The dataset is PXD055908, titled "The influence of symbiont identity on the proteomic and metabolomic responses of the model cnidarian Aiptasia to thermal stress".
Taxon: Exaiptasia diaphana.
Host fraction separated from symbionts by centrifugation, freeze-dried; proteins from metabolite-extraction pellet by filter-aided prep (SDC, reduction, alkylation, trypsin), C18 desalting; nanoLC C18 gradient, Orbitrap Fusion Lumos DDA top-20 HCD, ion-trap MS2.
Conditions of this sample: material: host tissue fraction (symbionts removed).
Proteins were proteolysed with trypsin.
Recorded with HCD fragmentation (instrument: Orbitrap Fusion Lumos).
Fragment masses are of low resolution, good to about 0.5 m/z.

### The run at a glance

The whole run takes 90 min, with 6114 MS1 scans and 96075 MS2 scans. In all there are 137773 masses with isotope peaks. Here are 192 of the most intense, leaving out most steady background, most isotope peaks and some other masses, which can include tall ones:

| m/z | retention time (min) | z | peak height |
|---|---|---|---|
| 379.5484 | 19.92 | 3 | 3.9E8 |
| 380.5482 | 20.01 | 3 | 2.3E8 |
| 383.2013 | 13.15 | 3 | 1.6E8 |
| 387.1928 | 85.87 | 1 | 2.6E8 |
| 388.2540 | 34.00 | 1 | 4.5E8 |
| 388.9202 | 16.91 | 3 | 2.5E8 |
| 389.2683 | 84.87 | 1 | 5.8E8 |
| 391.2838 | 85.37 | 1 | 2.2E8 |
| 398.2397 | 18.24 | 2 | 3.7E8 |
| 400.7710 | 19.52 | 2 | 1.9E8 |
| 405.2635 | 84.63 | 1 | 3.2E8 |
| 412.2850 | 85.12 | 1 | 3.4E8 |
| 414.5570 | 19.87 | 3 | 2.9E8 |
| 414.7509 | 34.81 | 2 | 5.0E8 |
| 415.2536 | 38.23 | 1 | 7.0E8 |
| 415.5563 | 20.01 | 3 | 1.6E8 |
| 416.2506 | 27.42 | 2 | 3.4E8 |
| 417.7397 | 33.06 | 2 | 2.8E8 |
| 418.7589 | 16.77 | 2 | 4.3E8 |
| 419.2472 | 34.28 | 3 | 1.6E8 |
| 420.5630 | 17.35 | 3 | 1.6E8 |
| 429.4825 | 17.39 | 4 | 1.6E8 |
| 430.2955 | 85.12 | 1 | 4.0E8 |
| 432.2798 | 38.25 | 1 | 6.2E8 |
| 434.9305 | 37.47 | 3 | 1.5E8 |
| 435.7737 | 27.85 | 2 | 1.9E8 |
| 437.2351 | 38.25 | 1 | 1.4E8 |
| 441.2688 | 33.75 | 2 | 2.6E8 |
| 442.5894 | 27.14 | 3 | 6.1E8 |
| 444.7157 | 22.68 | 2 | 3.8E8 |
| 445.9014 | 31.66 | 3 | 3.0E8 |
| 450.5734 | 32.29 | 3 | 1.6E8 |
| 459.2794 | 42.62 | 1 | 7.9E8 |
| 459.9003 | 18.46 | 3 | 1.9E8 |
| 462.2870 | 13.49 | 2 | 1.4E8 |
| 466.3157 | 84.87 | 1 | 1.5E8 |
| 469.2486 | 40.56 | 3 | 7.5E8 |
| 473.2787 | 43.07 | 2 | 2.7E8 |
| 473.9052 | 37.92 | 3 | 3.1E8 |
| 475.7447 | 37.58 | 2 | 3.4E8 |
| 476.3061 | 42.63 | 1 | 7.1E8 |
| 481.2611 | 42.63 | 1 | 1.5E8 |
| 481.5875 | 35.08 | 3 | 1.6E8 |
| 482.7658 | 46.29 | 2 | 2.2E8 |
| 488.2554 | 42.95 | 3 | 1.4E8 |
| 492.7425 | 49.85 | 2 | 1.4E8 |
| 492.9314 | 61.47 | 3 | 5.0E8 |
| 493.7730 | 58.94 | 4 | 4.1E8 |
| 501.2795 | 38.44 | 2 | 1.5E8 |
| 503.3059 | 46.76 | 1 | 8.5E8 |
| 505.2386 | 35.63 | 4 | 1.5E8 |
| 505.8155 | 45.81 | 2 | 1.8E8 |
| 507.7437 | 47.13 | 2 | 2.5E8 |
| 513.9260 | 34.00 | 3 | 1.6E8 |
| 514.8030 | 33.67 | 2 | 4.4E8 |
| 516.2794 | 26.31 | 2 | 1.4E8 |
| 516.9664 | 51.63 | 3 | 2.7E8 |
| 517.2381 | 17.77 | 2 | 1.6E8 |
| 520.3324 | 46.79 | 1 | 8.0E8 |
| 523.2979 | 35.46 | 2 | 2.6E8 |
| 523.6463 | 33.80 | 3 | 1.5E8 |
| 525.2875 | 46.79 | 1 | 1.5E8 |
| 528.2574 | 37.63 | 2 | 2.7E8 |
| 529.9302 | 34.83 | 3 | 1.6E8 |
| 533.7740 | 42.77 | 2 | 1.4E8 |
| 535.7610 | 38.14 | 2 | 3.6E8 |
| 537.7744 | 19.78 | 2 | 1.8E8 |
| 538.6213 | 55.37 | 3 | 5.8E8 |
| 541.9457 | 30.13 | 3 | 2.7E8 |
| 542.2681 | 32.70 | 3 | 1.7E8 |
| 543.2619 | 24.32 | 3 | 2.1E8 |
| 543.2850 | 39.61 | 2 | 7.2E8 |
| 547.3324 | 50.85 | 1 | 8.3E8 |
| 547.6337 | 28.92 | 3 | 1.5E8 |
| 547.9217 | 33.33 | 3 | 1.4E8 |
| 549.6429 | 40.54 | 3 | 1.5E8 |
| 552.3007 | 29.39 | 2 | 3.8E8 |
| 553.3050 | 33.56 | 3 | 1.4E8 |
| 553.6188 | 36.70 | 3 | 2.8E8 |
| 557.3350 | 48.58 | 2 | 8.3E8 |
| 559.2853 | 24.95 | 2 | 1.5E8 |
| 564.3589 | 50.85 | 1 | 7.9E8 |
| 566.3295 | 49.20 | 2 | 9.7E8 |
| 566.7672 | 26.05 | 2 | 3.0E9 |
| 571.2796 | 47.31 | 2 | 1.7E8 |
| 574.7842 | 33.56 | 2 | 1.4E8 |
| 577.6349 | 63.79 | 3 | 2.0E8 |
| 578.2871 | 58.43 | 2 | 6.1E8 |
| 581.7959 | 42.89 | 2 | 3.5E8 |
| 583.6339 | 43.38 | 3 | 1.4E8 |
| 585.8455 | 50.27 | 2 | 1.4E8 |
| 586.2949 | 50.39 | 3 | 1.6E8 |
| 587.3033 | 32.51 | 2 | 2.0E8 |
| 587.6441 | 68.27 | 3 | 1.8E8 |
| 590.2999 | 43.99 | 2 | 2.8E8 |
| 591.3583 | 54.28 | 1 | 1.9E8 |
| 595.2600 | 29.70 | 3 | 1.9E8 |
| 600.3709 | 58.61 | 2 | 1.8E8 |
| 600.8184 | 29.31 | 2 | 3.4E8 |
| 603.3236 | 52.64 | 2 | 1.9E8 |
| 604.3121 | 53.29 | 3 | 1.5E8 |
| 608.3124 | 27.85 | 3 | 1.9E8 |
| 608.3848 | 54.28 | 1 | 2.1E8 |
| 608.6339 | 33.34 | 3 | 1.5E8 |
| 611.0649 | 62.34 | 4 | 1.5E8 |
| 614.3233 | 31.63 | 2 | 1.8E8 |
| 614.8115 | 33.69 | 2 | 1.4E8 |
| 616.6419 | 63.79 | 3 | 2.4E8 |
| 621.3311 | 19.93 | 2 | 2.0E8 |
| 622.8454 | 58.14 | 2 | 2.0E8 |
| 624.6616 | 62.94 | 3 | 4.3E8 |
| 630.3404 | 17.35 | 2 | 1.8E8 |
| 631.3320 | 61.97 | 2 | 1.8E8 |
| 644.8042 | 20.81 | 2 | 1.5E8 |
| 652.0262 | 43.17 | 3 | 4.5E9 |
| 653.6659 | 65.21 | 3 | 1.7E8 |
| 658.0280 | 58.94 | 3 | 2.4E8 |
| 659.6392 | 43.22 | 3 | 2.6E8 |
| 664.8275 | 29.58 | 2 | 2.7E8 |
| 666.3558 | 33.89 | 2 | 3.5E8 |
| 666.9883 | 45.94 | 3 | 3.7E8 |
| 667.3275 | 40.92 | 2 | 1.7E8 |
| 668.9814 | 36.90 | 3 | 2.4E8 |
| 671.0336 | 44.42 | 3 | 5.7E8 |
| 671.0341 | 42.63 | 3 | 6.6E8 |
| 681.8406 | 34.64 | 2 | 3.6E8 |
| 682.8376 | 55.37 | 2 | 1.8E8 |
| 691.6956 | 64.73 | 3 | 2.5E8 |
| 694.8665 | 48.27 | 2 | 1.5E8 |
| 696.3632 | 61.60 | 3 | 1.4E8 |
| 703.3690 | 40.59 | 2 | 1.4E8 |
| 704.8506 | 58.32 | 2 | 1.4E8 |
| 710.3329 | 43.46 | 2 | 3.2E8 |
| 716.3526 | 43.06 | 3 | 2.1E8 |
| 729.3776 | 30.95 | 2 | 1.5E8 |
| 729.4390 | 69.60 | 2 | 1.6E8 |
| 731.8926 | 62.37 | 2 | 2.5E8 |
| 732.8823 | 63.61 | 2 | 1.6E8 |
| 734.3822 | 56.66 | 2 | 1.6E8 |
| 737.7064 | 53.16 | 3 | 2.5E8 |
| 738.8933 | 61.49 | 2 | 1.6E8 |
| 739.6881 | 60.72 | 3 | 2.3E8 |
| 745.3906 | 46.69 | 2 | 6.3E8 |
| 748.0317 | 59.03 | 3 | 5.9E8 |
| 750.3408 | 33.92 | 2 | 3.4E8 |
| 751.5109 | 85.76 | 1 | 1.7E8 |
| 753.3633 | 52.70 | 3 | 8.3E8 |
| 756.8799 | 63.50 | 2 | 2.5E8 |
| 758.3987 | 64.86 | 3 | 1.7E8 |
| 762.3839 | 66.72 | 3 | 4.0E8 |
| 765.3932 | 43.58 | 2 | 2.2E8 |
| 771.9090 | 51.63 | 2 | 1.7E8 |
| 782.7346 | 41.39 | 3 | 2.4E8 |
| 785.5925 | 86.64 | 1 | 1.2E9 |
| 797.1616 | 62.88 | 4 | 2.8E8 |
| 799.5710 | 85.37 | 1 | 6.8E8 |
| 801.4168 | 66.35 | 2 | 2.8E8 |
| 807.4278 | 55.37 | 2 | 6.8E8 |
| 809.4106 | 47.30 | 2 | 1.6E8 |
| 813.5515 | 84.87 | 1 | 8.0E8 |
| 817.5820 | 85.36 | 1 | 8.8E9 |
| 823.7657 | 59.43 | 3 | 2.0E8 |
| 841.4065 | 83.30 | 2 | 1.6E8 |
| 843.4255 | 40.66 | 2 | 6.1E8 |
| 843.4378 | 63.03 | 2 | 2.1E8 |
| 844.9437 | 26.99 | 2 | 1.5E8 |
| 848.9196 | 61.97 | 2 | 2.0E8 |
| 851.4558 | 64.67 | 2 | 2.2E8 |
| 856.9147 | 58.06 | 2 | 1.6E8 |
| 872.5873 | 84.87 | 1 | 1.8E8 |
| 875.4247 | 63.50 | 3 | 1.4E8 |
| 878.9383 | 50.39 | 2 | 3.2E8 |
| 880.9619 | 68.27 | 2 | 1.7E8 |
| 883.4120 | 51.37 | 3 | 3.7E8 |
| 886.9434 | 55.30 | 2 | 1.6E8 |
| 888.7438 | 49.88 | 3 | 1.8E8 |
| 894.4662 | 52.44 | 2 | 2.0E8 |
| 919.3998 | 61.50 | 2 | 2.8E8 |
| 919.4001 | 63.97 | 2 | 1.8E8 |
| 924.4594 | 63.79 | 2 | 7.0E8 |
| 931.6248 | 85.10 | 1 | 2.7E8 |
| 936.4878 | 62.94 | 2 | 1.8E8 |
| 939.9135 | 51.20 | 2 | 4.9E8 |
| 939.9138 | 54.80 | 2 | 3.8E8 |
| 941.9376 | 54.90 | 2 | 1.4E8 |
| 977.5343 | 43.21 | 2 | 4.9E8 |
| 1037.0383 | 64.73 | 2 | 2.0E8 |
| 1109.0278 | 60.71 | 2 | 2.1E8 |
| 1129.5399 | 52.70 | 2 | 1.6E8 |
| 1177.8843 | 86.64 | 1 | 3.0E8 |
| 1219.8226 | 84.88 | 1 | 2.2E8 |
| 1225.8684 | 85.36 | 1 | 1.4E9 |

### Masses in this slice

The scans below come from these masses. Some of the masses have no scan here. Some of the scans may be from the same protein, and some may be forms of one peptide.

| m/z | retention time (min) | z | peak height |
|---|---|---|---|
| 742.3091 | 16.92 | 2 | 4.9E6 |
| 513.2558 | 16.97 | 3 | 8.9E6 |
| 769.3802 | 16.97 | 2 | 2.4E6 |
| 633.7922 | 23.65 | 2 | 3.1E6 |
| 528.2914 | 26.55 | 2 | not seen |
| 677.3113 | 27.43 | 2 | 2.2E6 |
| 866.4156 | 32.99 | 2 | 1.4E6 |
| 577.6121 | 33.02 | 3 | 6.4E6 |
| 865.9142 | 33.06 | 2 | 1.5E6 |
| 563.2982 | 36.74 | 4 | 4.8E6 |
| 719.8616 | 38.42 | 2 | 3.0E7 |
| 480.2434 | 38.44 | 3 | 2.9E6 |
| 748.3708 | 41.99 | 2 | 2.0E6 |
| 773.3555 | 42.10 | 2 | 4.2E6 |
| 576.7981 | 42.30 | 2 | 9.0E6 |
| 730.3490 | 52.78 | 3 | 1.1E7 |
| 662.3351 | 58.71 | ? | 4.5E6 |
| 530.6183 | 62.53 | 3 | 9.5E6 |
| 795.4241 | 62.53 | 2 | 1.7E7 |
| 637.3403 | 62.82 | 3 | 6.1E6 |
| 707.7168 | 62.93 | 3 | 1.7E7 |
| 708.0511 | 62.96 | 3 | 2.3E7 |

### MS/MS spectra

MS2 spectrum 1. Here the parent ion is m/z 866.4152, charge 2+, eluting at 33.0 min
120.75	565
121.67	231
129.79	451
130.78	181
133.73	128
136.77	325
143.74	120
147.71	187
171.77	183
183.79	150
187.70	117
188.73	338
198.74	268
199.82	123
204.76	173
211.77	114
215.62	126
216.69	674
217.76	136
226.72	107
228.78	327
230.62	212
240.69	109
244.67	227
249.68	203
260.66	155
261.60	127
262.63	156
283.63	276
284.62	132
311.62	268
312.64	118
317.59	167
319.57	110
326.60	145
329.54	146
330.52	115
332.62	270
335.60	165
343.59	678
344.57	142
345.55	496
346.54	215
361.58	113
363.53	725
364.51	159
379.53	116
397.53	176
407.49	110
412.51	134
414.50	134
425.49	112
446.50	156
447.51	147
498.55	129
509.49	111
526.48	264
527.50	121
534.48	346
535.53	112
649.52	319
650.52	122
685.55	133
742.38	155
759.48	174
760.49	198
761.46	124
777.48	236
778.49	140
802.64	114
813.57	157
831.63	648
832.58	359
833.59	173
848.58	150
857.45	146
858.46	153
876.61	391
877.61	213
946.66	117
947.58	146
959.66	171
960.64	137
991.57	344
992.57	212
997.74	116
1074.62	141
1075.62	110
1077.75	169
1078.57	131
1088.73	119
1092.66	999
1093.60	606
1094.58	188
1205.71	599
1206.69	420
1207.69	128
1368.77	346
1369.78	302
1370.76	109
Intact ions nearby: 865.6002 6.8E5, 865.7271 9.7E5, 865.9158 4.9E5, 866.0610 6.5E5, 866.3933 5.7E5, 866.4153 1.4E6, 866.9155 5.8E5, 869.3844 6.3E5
Match: NTFYITDVQDSDKGK with an M+1 precursor 99%
Peak labels: 534.48 (y5), 649.52 (y6), 777.48 (y7), 876.61 (y8), 991.57 (y9), 1092.66 (y10), 1205.71 (y11), 1368.77 (y12), 526.48 (b4), 759.48 (y7-H2O), 760.49 (y7-NH3), 1074.62 (y10-H2O), 527.50 (b4 isotope), 535.53 (y5 isotope), 650.52 (y6 isotope), 761.46 (y7-NH3 isotope), 778.49 (y7 isotope), 877.61 (y8 isotope), 992.57 (y9 isotope), 1093.60 (y10 isotope), 1206.69 (y11 isotope), 1369.78 (y12 isotope)

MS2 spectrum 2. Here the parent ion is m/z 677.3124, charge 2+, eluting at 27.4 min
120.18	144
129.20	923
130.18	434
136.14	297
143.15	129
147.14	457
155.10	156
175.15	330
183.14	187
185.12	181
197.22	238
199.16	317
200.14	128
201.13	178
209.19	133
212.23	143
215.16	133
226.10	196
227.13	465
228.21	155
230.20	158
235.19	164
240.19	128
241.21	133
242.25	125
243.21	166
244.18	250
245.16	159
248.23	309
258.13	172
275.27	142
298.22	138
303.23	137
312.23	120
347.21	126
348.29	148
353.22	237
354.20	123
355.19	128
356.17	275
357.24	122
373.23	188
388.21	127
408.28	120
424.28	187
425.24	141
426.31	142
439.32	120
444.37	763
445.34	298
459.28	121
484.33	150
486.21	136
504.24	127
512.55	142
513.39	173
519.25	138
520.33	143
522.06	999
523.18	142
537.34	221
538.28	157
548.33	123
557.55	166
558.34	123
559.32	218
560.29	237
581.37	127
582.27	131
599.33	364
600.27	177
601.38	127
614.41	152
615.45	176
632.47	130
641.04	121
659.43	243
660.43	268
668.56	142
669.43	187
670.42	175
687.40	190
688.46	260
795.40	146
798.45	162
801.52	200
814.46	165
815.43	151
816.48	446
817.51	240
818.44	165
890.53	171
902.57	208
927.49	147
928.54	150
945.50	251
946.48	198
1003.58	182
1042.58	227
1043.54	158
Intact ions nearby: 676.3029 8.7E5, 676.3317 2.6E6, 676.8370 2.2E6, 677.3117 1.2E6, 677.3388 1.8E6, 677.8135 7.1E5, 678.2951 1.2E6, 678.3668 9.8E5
Match: (-17.03)-QAEPEEQDPVTK 99%
Peak labels: 147.14 (y1), 248.23 (y2), 347.21 (y3), 444.37 (y4), 559.32 (y5), 687.40 (y6), 816.48 (y7), 945.50 (y8), 1042.58 (y9), 522.06 (y9(2+)), 183.14 (b2), 312.23 (b3), 538.28 (b5), 795.40 (b7), 129.20 (y1-H2O), 230.20 (y2-H2O), 426.31 (y4-H2O), 798.45 (y7-H2O), 927.49 (y8-H2O), 520.33 (b5-H2O), 155.10 (a2), 668.56 (p-H2O(2+)), 445.34 (y4 isotope), 817.51 (y7 isotope), 1043.54 (y9 isotope)

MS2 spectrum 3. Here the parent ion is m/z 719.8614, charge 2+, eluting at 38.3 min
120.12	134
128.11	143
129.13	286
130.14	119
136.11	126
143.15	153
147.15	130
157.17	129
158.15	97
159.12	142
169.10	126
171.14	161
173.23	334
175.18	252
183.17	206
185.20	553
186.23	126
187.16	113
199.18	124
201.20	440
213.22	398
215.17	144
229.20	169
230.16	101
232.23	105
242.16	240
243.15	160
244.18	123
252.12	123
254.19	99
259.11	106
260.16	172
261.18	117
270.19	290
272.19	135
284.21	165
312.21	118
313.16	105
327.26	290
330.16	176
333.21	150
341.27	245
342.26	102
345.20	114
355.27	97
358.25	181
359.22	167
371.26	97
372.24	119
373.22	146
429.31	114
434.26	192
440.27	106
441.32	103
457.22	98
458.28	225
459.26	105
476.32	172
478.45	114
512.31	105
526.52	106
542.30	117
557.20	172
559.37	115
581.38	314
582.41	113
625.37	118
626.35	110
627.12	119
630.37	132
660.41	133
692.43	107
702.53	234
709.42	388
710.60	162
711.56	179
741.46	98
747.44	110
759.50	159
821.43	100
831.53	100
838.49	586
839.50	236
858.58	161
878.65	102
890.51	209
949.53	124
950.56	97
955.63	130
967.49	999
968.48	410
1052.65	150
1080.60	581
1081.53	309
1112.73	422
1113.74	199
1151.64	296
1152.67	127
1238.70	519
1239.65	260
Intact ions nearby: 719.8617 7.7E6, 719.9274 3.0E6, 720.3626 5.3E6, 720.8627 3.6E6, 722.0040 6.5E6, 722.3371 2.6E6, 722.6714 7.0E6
Match: VTSALEEQFTTGR 99%
Peak labels: 175.18 (y1), 232.23 (y2), 333.21 (y3), 434.26 (y4), 581.38 (y5), 709.42 (y6), 355.27 (y6(2+)), 838.49 (y7), 967.49 (y8), 1080.60 (y9), 1151.64 (y10), 1238.70 (y11), 201.20 (b2), 359.22 (b4), 858.58 (b8), 157.17 (y1-H2O), 215.17 (y2-NH3), 692.43 (y6-NH3), 821.43 (y7-NH3), 949.53 (y8-H2O), 183.17 (b2-H2O), 270.19 (b3-H2O), 341.27 (b4-H2O), 173.23 (a2), 260.16 (a3), 120.12 (immonium F), 582.41 (y5 isotope), 710.60 (y6 isotope), 839.50 (y7 isotope), 968.48 (y8 isotope), 1081.53 (y9 isotope), 1152.67 (y10 isotope), 1239.65 (y11 isotope)

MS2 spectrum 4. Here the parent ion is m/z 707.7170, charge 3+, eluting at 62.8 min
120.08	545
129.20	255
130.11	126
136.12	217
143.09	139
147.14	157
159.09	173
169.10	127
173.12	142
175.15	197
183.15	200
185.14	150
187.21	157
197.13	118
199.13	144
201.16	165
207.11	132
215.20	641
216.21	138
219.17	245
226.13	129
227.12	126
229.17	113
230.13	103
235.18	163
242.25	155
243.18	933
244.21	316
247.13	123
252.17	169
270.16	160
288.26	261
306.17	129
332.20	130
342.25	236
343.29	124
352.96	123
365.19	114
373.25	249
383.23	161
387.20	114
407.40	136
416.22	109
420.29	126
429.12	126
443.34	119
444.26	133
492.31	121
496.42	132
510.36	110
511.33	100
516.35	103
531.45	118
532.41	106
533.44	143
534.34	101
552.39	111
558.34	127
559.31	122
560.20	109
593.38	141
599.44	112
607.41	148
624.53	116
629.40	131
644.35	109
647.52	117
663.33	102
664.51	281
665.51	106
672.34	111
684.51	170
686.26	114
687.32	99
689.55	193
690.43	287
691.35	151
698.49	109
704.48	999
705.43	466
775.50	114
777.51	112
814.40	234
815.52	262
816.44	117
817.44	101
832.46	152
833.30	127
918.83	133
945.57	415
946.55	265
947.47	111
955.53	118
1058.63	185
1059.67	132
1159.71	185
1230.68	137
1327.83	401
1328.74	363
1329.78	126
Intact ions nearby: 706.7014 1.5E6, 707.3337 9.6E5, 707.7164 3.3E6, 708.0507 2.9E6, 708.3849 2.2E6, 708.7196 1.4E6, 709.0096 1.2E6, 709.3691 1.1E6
Match: IEVFASFPATIIQPPHPEK 99%
Peak labels: 147.14 (y1), 373.25 (y3), 510.36 (y4), 607.41 (y5), 704.48 (y6), 832.46 (y7), 945.57 (y8), 1058.63 (y9), 1159.71 (y10), 1230.68 (y11), 1327.83 (y12), 664.51 (y12(2+)), 243.18 (b2), 342.25 (b3), 629.40 (b6-H2O), 215.20 (a2), 492.31 (y4-H2O or y13(3+)), 120.08 (immonium F), 705.43 (y6 isotope), 946.55 (y8 isotope), 1059.67 (y9 isotope), 1328.74 (y12 isotope)

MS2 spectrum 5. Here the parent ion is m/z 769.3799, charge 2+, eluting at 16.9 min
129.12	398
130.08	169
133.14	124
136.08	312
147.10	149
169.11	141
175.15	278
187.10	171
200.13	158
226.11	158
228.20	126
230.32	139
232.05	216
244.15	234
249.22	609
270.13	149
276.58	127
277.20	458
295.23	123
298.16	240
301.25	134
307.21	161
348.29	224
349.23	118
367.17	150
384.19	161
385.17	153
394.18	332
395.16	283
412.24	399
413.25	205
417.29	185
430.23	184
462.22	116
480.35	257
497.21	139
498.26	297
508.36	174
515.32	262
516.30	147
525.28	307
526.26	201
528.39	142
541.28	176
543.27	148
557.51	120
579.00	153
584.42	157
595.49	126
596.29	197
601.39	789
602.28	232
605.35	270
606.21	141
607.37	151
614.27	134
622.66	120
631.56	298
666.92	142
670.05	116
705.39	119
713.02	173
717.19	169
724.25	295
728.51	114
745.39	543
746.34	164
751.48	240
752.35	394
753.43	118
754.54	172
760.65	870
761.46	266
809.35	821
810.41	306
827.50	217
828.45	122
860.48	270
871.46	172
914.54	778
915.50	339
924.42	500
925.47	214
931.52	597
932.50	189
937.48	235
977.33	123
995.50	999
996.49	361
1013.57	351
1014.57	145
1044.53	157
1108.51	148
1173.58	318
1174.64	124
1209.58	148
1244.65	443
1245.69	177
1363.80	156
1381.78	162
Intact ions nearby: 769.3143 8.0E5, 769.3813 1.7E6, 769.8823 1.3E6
Match: LYAC(+57.02)VSSRPGQSGR 99%
Peak labels: 175.15 (y1), 232.05 (y2), 601.39 (y6), 931.52 (y9), 631.56 (y12(2+)), 713.02 (y13(2+)), 277.20 (b2), 348.29 (b3), 508.36 (b4), 607.37 (b5), 937.48 (b8), 1363.80 (b13), 430.23 (y4-NH3), 249.22 (a2), 480.35 (a4), 760.65 (p-H2O(2+)), 136.08 (immonium Y), 602.28 (y6 isotope), 932.50 (y9 isotope)

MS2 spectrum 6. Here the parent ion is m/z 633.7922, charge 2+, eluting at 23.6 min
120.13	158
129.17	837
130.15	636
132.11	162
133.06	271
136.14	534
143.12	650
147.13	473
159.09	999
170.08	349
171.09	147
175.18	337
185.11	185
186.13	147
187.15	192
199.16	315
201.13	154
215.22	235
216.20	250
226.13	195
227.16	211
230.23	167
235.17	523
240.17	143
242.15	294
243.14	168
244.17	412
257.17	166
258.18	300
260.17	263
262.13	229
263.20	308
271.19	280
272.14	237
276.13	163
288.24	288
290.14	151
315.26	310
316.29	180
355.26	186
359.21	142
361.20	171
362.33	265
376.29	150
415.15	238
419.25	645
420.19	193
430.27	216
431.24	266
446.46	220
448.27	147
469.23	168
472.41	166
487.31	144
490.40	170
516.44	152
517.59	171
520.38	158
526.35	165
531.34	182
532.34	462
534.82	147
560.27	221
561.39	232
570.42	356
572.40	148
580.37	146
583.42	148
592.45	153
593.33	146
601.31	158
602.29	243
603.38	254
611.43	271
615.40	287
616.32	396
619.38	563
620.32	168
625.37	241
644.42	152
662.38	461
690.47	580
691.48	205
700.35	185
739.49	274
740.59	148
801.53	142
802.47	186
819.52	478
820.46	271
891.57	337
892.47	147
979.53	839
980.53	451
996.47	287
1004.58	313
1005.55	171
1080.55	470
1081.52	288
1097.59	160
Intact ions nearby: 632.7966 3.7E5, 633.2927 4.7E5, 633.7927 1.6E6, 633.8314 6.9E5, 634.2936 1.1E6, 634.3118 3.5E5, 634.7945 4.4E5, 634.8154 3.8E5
Match: WTC(+57.02)EASIGSQK 99%
Peak labels: 147.13 (y1), 362.33 (y3), 419.25 (y4), 532.34 (y5), 619.38 (y6), 690.47 (y7), 819.52 (y8), 979.53 (y9), 490.40 (y9(2+)), 1080.55 (y10), 288.24 (b2), 448.27 (b3), 129.17 (y1-H2O), 257.17 (y2-H2O), 802.47 (y8-NH3), 430.27 (b3-H2O), 260.17 (a2), 620.32 (y6 isotope), 691.48 (y7 isotope), 820.46 (y8 isotope), 980.53 (y9 isotope), 1081.52 (y10 isotope)

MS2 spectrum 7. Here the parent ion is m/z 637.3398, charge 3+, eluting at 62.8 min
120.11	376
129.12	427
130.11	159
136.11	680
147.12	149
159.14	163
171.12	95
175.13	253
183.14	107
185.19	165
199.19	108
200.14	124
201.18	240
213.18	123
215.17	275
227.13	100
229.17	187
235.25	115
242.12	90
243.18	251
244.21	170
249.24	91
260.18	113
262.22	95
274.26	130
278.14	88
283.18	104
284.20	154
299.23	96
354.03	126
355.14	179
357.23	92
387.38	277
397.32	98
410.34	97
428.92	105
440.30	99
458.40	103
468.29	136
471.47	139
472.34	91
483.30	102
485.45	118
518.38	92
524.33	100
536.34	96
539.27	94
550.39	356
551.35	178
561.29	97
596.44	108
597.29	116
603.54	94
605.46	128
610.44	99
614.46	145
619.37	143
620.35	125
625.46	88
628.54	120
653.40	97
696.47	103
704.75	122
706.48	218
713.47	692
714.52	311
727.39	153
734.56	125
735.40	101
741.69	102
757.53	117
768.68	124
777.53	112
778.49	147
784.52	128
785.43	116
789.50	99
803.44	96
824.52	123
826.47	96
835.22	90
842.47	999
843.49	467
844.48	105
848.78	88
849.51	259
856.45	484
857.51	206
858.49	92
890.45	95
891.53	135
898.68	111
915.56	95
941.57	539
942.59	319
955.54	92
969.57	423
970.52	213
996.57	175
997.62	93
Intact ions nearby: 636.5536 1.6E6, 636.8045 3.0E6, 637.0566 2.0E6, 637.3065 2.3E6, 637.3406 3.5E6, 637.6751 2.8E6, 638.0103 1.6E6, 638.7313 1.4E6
Match: LEMKPGEALVEYYLVR 99%
Peak labels: 175.13 (y1), 274.26 (y2), 387.38 (y3), 550.39 (y4), 713.47 (y5), 842.47 (y6), 941.57 (y7), 243.18 (b2), 856.45 (b8), 428.92 (b8(2+)), 969.57 (b9), 485.45 (b9(2+)), 824.52 (y6-H2O), 215.17 (a2), 136.11 (immonium Y), 714.52 (y5 isotope), 843.49 (y6 isotope), 857.51 (b8 isotope), 942.59 (y7 isotope), 970.52 (b9 isotope)

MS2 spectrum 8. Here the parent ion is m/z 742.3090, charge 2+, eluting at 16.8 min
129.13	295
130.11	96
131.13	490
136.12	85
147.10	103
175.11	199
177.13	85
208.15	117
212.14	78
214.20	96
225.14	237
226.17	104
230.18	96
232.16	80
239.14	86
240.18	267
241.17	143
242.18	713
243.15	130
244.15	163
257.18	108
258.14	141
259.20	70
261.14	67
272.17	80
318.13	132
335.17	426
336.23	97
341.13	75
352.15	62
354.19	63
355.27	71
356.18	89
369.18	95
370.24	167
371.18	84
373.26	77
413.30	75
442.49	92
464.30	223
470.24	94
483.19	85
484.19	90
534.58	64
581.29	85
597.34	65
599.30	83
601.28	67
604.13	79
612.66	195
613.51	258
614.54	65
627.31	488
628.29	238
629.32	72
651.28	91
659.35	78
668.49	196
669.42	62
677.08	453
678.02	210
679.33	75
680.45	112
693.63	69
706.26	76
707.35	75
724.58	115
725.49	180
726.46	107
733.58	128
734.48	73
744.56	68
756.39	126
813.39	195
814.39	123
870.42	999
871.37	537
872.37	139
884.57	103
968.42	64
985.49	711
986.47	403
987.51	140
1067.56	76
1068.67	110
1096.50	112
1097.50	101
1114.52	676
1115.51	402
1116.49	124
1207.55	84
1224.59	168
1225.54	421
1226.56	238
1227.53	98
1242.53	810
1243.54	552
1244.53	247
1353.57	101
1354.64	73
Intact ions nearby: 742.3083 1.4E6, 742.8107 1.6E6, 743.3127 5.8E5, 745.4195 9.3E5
Match: IQQEDGGEYEC(+57.02)R 99%
Peak labels: 175.11 (y1), 335.17 (y2), 464.30 (y3), 627.31 (y4), 756.39 (y5), 813.39 (y6), 870.42 (y7), 985.49 (y8), 1114.52 (y9), 1242.53 (y10), 242.18 (b2), 370.24 (b3), 968.42 (y8-NH3), 1096.50 (y9-H2O), 1225.54 (y10-NH3), 1353.57 (y11-NH3), 225.14 (b2-NH3), 352.15 (b3-H2O), 597.34 (b5-NH3), 214.20 (a2), 733.58 (p-H2O(2+)), 136.12 (immonium Y), 628.29 (y4 isotope), 814.39 (y6 isotope), 871.37 (y7 isotope), 986.47 (y8 isotope), 1115.51 (y9 isotope), 1226.56 (y10-NH3 isotope), 1243.54 (y10 isotope), 1354.64 (y11-NH3 isotope)

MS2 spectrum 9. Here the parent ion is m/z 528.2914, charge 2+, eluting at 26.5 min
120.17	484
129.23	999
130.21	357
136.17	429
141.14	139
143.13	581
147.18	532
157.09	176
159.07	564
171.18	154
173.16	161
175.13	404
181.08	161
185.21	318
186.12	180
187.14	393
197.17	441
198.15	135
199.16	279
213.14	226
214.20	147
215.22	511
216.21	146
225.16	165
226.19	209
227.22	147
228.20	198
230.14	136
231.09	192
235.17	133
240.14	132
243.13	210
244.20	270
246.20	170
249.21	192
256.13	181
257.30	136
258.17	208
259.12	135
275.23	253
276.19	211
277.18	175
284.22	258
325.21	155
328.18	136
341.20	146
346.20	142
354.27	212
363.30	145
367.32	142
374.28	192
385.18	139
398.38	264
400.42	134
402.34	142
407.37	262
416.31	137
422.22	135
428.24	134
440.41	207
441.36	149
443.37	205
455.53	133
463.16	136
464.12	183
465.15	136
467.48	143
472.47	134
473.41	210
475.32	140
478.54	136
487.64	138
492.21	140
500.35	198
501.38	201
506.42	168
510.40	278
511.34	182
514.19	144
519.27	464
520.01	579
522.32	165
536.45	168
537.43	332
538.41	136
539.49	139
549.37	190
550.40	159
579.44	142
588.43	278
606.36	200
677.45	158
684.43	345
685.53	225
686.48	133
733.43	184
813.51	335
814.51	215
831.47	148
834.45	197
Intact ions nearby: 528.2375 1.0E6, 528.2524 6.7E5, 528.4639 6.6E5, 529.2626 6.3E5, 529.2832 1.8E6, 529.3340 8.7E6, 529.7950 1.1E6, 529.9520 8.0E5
Match: ELEFYVKK 99%
Peak labels: 147.18 (y1), 275.23 (y2), 374.28 (y3), 537.43 (y4), 684.43 (y5), 813.51 (y6), 243.13 (b2), 129.23 (y1-H2O), 258.17 (y2-NH3), 225.16 (b2-H2O), 354.27 (b3-H2O), 215.22 (a2), 120.17 (immonium F), 136.17 (immonium Y), 538.41 (y4 isotope), 814.51 (y6 isotope)

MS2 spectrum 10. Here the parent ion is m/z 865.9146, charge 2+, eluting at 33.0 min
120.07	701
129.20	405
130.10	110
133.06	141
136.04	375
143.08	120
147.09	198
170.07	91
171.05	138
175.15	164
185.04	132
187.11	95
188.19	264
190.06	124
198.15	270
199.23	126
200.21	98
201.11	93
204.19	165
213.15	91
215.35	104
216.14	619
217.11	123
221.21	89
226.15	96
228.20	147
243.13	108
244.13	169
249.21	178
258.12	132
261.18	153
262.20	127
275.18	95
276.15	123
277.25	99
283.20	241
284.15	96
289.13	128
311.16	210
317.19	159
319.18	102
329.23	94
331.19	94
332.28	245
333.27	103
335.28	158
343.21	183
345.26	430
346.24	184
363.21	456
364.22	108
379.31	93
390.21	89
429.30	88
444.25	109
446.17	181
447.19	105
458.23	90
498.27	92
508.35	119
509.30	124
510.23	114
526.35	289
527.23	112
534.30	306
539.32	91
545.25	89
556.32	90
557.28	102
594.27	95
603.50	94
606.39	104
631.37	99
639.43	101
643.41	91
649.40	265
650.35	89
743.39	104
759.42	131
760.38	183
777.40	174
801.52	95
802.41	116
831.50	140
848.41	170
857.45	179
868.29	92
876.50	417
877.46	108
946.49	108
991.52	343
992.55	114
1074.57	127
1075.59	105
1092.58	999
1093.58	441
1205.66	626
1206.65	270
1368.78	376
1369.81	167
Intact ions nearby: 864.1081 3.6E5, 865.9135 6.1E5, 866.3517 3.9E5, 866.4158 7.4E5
Match: NTFYITDVQDSDKGK 99%
Peak labels: 147.09 (y1), 204.19 (y2), 332.28 (y3), 534.30 (y5), 649.40 (y6), 777.40 (y7), 876.50 (y8), 991.52 (y9), 1092.58 (y10), 1205.66 (y11), 603.50 (y11(2+)), 1368.78 (y12), 216.14 (b2), 363.21 (b3), 526.35 (b4), 639.43 (b5), 129.20 (y1-H2O), 187.11 (y2-NH3), 429.30 (y4-H2O), 631.37 (y6-H2O), 759.42 (y7-H2O), 760.38 (y7-NH3), 1074.57 (y10-H2O), 198.15 (b2-H2O), 345.26 (b3-H2O), 508.35 (b4-H2O), 509.30 (b4-NH3), 188.19 (a2), 335.28 (a3), 498.27 (a4), 120.07 (immonium F), 136.04 (immonium Y), 364.22 (b3 isotope), 527.23 (b4 isotope), 650.35 (y6 isotope), 877.46 (y8 isotope), 992.55 (y9 isotope), 1075.59 (y10-H2O isotope), 1093.58 (y10 isotope), 1206.65 (y11 isotope), 1369.81 (y12 isotope)

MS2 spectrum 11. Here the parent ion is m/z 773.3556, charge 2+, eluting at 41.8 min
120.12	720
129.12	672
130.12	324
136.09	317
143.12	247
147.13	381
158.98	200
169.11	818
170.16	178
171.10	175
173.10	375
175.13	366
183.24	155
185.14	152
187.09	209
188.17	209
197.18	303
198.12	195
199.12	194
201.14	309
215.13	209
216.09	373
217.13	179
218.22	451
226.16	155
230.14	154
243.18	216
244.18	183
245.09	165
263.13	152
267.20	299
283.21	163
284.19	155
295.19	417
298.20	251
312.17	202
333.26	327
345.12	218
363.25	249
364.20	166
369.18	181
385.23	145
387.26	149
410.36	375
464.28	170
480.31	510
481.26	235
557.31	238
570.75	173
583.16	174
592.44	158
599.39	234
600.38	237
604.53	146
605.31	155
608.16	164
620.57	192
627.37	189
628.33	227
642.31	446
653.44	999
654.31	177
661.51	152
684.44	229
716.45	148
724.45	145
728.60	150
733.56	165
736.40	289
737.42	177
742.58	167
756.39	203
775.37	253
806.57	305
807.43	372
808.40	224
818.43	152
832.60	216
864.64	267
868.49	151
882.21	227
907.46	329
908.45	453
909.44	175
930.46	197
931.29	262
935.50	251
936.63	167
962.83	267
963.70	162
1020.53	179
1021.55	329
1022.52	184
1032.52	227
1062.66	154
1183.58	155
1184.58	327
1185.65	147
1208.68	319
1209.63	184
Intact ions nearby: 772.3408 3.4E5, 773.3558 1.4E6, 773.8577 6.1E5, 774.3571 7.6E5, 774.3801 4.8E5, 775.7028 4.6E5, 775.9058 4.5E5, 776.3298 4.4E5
Against scan 10, this peptide measures about 185.12 Da lighter. The peaks in common include scan 10's b2, b3 and y1. Shifted by that mass: that scan's y6 to 464.28 (y4 here), y9 to 806.57 (y7 here), y10 to 907.46 (y8 here), y11 to 1020.53 (y9 here), y12 to 1183.58 (y10 here).
Match: NTFYITDVQDSDK 99%
Peak labels: 147.13 (y1), 464.28 (y4), 806.57 (y7), 907.46 (y8), 1020.53 (y9), 1183.58 (y10), 716.45 (y12(2+)), 216.09 (b2), 363.25 (b3), 129.12 (y1-H2O), 345.12 (b3-H2O), 592.44 (y5 or y10(2+)), 120.12 (immonium F), 136.09 (immonium Y)

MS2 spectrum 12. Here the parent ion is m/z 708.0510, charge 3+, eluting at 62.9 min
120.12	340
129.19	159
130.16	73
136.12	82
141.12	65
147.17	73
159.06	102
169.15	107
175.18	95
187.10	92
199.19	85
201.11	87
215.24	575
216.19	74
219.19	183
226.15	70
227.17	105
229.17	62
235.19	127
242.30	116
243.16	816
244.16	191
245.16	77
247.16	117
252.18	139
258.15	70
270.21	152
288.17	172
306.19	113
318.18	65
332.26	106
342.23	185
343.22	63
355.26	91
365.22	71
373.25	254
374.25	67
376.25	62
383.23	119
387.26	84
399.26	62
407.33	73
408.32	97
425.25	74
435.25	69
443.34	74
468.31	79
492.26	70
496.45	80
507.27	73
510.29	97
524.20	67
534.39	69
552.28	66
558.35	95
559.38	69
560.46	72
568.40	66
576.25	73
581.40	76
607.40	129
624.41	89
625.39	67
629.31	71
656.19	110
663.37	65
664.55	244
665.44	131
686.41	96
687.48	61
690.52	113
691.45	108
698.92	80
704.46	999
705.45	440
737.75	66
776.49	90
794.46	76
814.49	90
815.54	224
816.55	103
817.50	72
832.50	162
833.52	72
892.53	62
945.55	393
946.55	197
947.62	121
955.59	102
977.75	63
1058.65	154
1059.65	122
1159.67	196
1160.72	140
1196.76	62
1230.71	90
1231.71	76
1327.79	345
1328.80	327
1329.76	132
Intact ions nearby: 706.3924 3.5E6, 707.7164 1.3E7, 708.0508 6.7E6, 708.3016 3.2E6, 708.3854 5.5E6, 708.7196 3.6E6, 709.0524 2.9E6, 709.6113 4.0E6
Match: IEVFASFPATIIQPPHPEK with an M+1 precursor 99%
Peak labels: 147.17 (y1), 373.25 (y3), 187.10 (y3(2+)), 510.29 (y4), 607.40 (y5), 704.46 (y6), 832.50 (y7), 945.55 (y8), 1058.65 (y9), 1159.67 (y10), 1230.71 (y11), 1327.79 (y12), 664.55 (y12(2+)), 243.16 (b2), 342.23 (b3), 560.46 (b5), 794.46 (b7), 129.19 (y1-H2O), 258.15 (y2-H2O), 355.26 (y3-H2O), 686.41 (y6-H2O), 814.49 (y7-H2O), 629.31 (b6-H2O), 776.49 (b7-H2O), 215.24 (a2), 120.12 (immonium F), 374.25 (y3 isotope), 705.45 (y6 isotope), 833.52 (y7 isotope), 946.55 (y8 isotope), 1059.65 (y9 isotope), 1160.72 (y10 isotope), 1231.71 (y11 isotope), 1328.80 (y12 isotope)

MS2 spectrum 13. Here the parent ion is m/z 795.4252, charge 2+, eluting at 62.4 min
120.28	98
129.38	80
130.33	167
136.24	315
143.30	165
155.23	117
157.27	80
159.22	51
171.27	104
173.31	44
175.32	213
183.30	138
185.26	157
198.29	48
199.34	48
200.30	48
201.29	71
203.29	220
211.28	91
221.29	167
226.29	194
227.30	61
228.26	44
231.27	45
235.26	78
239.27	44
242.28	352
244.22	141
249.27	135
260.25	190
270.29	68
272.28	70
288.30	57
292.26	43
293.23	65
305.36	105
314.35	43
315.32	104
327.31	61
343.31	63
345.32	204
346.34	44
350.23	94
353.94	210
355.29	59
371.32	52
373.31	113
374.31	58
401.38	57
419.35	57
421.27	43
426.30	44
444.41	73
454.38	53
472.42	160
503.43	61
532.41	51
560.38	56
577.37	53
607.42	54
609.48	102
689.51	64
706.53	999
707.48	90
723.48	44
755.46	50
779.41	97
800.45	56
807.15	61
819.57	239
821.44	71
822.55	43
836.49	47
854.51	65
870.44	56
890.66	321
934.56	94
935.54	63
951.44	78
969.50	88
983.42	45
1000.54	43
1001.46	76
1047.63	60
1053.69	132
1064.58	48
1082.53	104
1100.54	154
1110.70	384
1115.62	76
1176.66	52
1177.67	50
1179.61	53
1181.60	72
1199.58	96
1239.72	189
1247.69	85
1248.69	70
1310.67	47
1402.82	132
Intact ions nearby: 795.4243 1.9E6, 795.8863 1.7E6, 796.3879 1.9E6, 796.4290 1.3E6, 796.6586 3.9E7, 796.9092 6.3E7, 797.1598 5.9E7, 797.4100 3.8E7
Match: ATAVAEILDVYEAPK 99%
Peak labels: 315.32 (y3), 444.41 (y4), 607.42 (y5), 706.53 (y6), 821.44 (y7), 934.56 (y8), 1047.63 (y9), 1176.66 (y10), 1247.69 (y11), 173.31 (b2), 343.31 (b4), 426.30 (y4-H2O), 689.51 (y6-NH3), 155.23 (b2-H2O), 226.29 (b3-H2O or y2-H2O), 244.22 (b3 or y2), 136.24 (immonium Y), 707.48 (y6 isotope), 822.55 (y7 isotope), 935.54 (y8 isotope), 1248.69 (y11 isotope)

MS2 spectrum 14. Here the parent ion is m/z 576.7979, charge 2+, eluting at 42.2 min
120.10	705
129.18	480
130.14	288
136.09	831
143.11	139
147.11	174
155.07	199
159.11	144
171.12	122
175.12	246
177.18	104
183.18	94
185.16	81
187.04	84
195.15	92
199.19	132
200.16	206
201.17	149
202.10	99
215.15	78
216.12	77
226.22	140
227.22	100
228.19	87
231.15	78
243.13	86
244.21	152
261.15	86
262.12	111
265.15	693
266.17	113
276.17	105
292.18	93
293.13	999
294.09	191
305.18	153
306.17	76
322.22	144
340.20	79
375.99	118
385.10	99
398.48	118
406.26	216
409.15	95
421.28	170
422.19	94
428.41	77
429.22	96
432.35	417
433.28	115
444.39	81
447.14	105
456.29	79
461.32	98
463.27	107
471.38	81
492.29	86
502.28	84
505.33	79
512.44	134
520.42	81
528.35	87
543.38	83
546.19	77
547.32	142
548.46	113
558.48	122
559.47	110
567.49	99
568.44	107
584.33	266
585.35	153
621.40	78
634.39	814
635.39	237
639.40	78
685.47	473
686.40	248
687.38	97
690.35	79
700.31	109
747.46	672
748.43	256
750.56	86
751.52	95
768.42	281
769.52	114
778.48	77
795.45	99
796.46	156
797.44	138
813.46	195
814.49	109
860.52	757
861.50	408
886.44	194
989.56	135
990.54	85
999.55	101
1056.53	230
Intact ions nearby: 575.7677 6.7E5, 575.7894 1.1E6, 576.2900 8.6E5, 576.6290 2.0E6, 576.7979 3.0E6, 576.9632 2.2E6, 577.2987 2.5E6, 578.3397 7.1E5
Match: YELLSDGSLR 99%
Peak labels: 175.12 (y1), 432.35 (y4), 547.32 (y5), 634.39 (y6), 747.46 (y7), 860.52 (y8), 989.56 (y9), 293.13 (b2), 406.26 (b3), 778.48 (b7), 265.15 (a2), 433.28 (y4 isotope), 635.39 (y6 isotope), 748.43 (y7 isotope), 861.50 (y8 isotope), 990.54 (y9 isotope)

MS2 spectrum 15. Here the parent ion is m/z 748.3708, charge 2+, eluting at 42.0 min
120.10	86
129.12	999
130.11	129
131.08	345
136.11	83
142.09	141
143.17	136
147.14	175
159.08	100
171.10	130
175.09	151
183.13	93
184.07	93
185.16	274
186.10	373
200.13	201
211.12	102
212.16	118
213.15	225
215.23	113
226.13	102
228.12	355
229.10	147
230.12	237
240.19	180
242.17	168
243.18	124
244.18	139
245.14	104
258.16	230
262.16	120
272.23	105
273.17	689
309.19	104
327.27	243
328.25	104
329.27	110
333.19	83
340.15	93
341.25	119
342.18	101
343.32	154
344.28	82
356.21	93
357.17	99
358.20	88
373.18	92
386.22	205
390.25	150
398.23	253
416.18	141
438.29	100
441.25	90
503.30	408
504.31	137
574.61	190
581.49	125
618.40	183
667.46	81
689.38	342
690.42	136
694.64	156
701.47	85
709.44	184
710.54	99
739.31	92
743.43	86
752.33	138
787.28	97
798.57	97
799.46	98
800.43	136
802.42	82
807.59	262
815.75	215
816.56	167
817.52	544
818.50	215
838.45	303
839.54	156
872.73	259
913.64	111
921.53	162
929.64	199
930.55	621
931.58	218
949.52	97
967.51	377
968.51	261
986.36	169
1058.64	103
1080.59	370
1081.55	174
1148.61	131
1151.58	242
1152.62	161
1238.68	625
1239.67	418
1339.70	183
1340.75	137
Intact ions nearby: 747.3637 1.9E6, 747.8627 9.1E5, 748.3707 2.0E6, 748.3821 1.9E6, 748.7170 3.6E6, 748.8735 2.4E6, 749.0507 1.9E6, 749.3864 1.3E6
Against scan 3, the neutral mass is about 57.02 Da heavier. Recurring here: scan 3's y3, y5, y6, y7, y8, y9, y10 and y11. Shifted by that mass: scan 3's b2 to 258.16, b4 to 416.18.
Match: (+57.02)-VTSALEEQFTTGR 80%; alternatively another sequence or form 20%
Peak labels: 175.09 (y1), 333.19 (y3), 581.49 (y5), 709.44 (y6), 838.45 (y7), 967.51 (y8), 1080.59 (y9), 1151.58 (y10), 1238.68 (y11), 1339.70 (y12), 258.16 (b2), 416.18 (b4), 949.52 (y8-H2O), 240.19 (b2-H2O), 327.27 (b3-H2O), 398.23 (b4-H2O), 129.12 (a1), 230.12 (a2), 120.10 (immonium F), 710.54 (y6 isotope), 839.54 (y7 isotope), 968.51 (y8 isotope), 1081.55 (y9 isotope), 1152.62 (y10 isotope), 1239.67 (y11 isotope), 1340.75 (y12 isotope)

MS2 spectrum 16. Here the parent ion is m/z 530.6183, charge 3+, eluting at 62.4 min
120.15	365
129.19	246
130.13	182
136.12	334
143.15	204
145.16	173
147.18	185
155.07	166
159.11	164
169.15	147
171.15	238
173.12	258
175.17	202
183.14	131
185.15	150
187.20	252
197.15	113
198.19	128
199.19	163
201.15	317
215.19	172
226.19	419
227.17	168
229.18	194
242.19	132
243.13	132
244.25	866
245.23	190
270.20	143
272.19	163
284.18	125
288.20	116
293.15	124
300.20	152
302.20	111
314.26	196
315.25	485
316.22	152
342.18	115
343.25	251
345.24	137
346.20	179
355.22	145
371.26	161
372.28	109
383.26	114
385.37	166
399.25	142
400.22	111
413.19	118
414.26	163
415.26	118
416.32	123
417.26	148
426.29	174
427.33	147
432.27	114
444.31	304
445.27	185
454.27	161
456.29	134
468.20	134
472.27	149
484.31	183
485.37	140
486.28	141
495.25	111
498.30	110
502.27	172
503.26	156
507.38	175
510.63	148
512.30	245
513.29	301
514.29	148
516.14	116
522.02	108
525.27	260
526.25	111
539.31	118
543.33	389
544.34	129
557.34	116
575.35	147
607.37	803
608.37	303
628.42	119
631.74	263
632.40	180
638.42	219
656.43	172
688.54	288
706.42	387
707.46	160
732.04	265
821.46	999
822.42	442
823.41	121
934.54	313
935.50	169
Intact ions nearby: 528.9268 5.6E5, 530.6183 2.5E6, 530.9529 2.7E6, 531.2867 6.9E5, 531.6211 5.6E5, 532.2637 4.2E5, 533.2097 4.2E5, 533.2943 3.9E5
The same neutral mass as scan 13, in a different charge state and at about the same time. The peaks in common include scan 13's b2, b4, y3, y4, y5, y6, y7 and y8.
Match: ATAVAEILDVYEAPK 99%
Peak labels: 147.18 (y1), 244.25 (y2), 315.25 (y3), 444.31 (y4), 607.37 (y5), 706.42 (y6), 821.46 (y7), 934.54 (y8), 173.12 (b2), 343.25 (b4), 414.26 (b5), 543.33 (b6), 656.43 (b7), 385.37 (b8(2+)), 129.19 (y1-H2O), 426.29 (y4-H2O), 145.16 (a2), 226.19 (y2-H2O or b3-H2O), 638.42 (b12(2+) or b7-H2O), 136.12 (immonium Y), 544.34 (b6 isotope), 608.37 (y5 isotope), 707.46 (y6 isotope), 822.42 (y7 isotope), 935.50 (y8 isotope)

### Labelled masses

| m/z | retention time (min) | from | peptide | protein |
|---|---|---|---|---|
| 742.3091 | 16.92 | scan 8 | IQQEDGGEYEC(+57.02)R | Uncharacterized protein (A0A913Y3E8) |
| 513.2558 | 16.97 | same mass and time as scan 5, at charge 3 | LYAC(+57.02)VSSRPGQSGR | 40S ribosomal protein S8 (A0A913YF48) |
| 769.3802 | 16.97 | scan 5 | LYAC(+57.02)VSSRPGQSGR | 40S ribosomal protein S8 (A0A913YF48) |
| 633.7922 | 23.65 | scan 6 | WTC(+57.02)EASIGSQK | Uncharacterized protein (A0A913Y3E8) |
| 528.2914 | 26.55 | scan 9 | ELEFYVKK | 40S ribosomal protein S8 (A0A913YF48) |
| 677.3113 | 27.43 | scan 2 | (-17.03)-QAEPEEQDPVTK | 40S ribosomal protein S8 (A0A913YF48) |
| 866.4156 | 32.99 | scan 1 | NTFYITDVQDSDKGK with an M+1 precursor | Uncharacterized protein (A0A913Y3E8) |
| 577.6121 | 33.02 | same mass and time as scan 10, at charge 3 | NTFYITDVQDSDKGK | Uncharacterized protein (A0A913Y3E8) |
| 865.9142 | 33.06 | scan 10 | NTFYITDVQDSDKGK | Uncharacterized protein (A0A913Y3E8) |
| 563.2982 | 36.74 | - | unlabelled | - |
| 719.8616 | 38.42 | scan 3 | VTSALEEQFTTGR | 40S ribosomal protein S8 (A0A913YF48) |
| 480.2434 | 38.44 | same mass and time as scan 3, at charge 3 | VTSALEEQFTTGR | 40S ribosomal protein S8 (A0A913YF48) |
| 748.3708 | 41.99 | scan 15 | (+57.02)-VTSALEEQFTTGR (uncertain) | 40S ribosomal protein S8 (A0A913YF48), if the peptide is right |
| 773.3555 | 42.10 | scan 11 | NTFYITDVQDSDK | Uncharacterized protein (A0A913Y3E8) |
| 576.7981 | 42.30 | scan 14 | YELLSDGSLR | Uncharacterized protein (A0A913Y3E8) |
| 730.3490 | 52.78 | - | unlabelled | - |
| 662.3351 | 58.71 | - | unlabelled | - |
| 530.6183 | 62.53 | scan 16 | ATAVAEILDVYEAPK | Uncharacterized protein (A0A913Y3E8) |
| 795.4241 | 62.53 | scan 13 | ATAVAEILDVYEAPK | Uncharacterized protein (A0A913Y3E8) |
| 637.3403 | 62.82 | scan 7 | LEMKPGEALVEYYLVR | Uncharacterized protein (A0A913Y3E8) |
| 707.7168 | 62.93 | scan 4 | IEVFASFPATIIQPPHPEK | Uncharacterized protein (A0A913Y3E8) |
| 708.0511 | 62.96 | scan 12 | IEVFASFPATIIQPPHPEK with an M+1 precursor | Uncharacterized protein (A0A913Y3E8) |

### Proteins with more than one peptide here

- Scans 1, 4, 6, 7, 8, 10, 11, 12, 13, 14 and 16: 8 peptides of Uncharacterized protein (A0A913Y3E8). These scans cover residues 84-95, 159-168, 196-214, 259-299 and 343-358 of its 702 residues.
- Scans 2, 3, 5 and 9: 4 peptides of 40S ribosomal protein S8 (A0A913YF48). These scans cover residues 177-188, 207-233 and 243-250 of its 257 residues. Scan 15 may belong here too.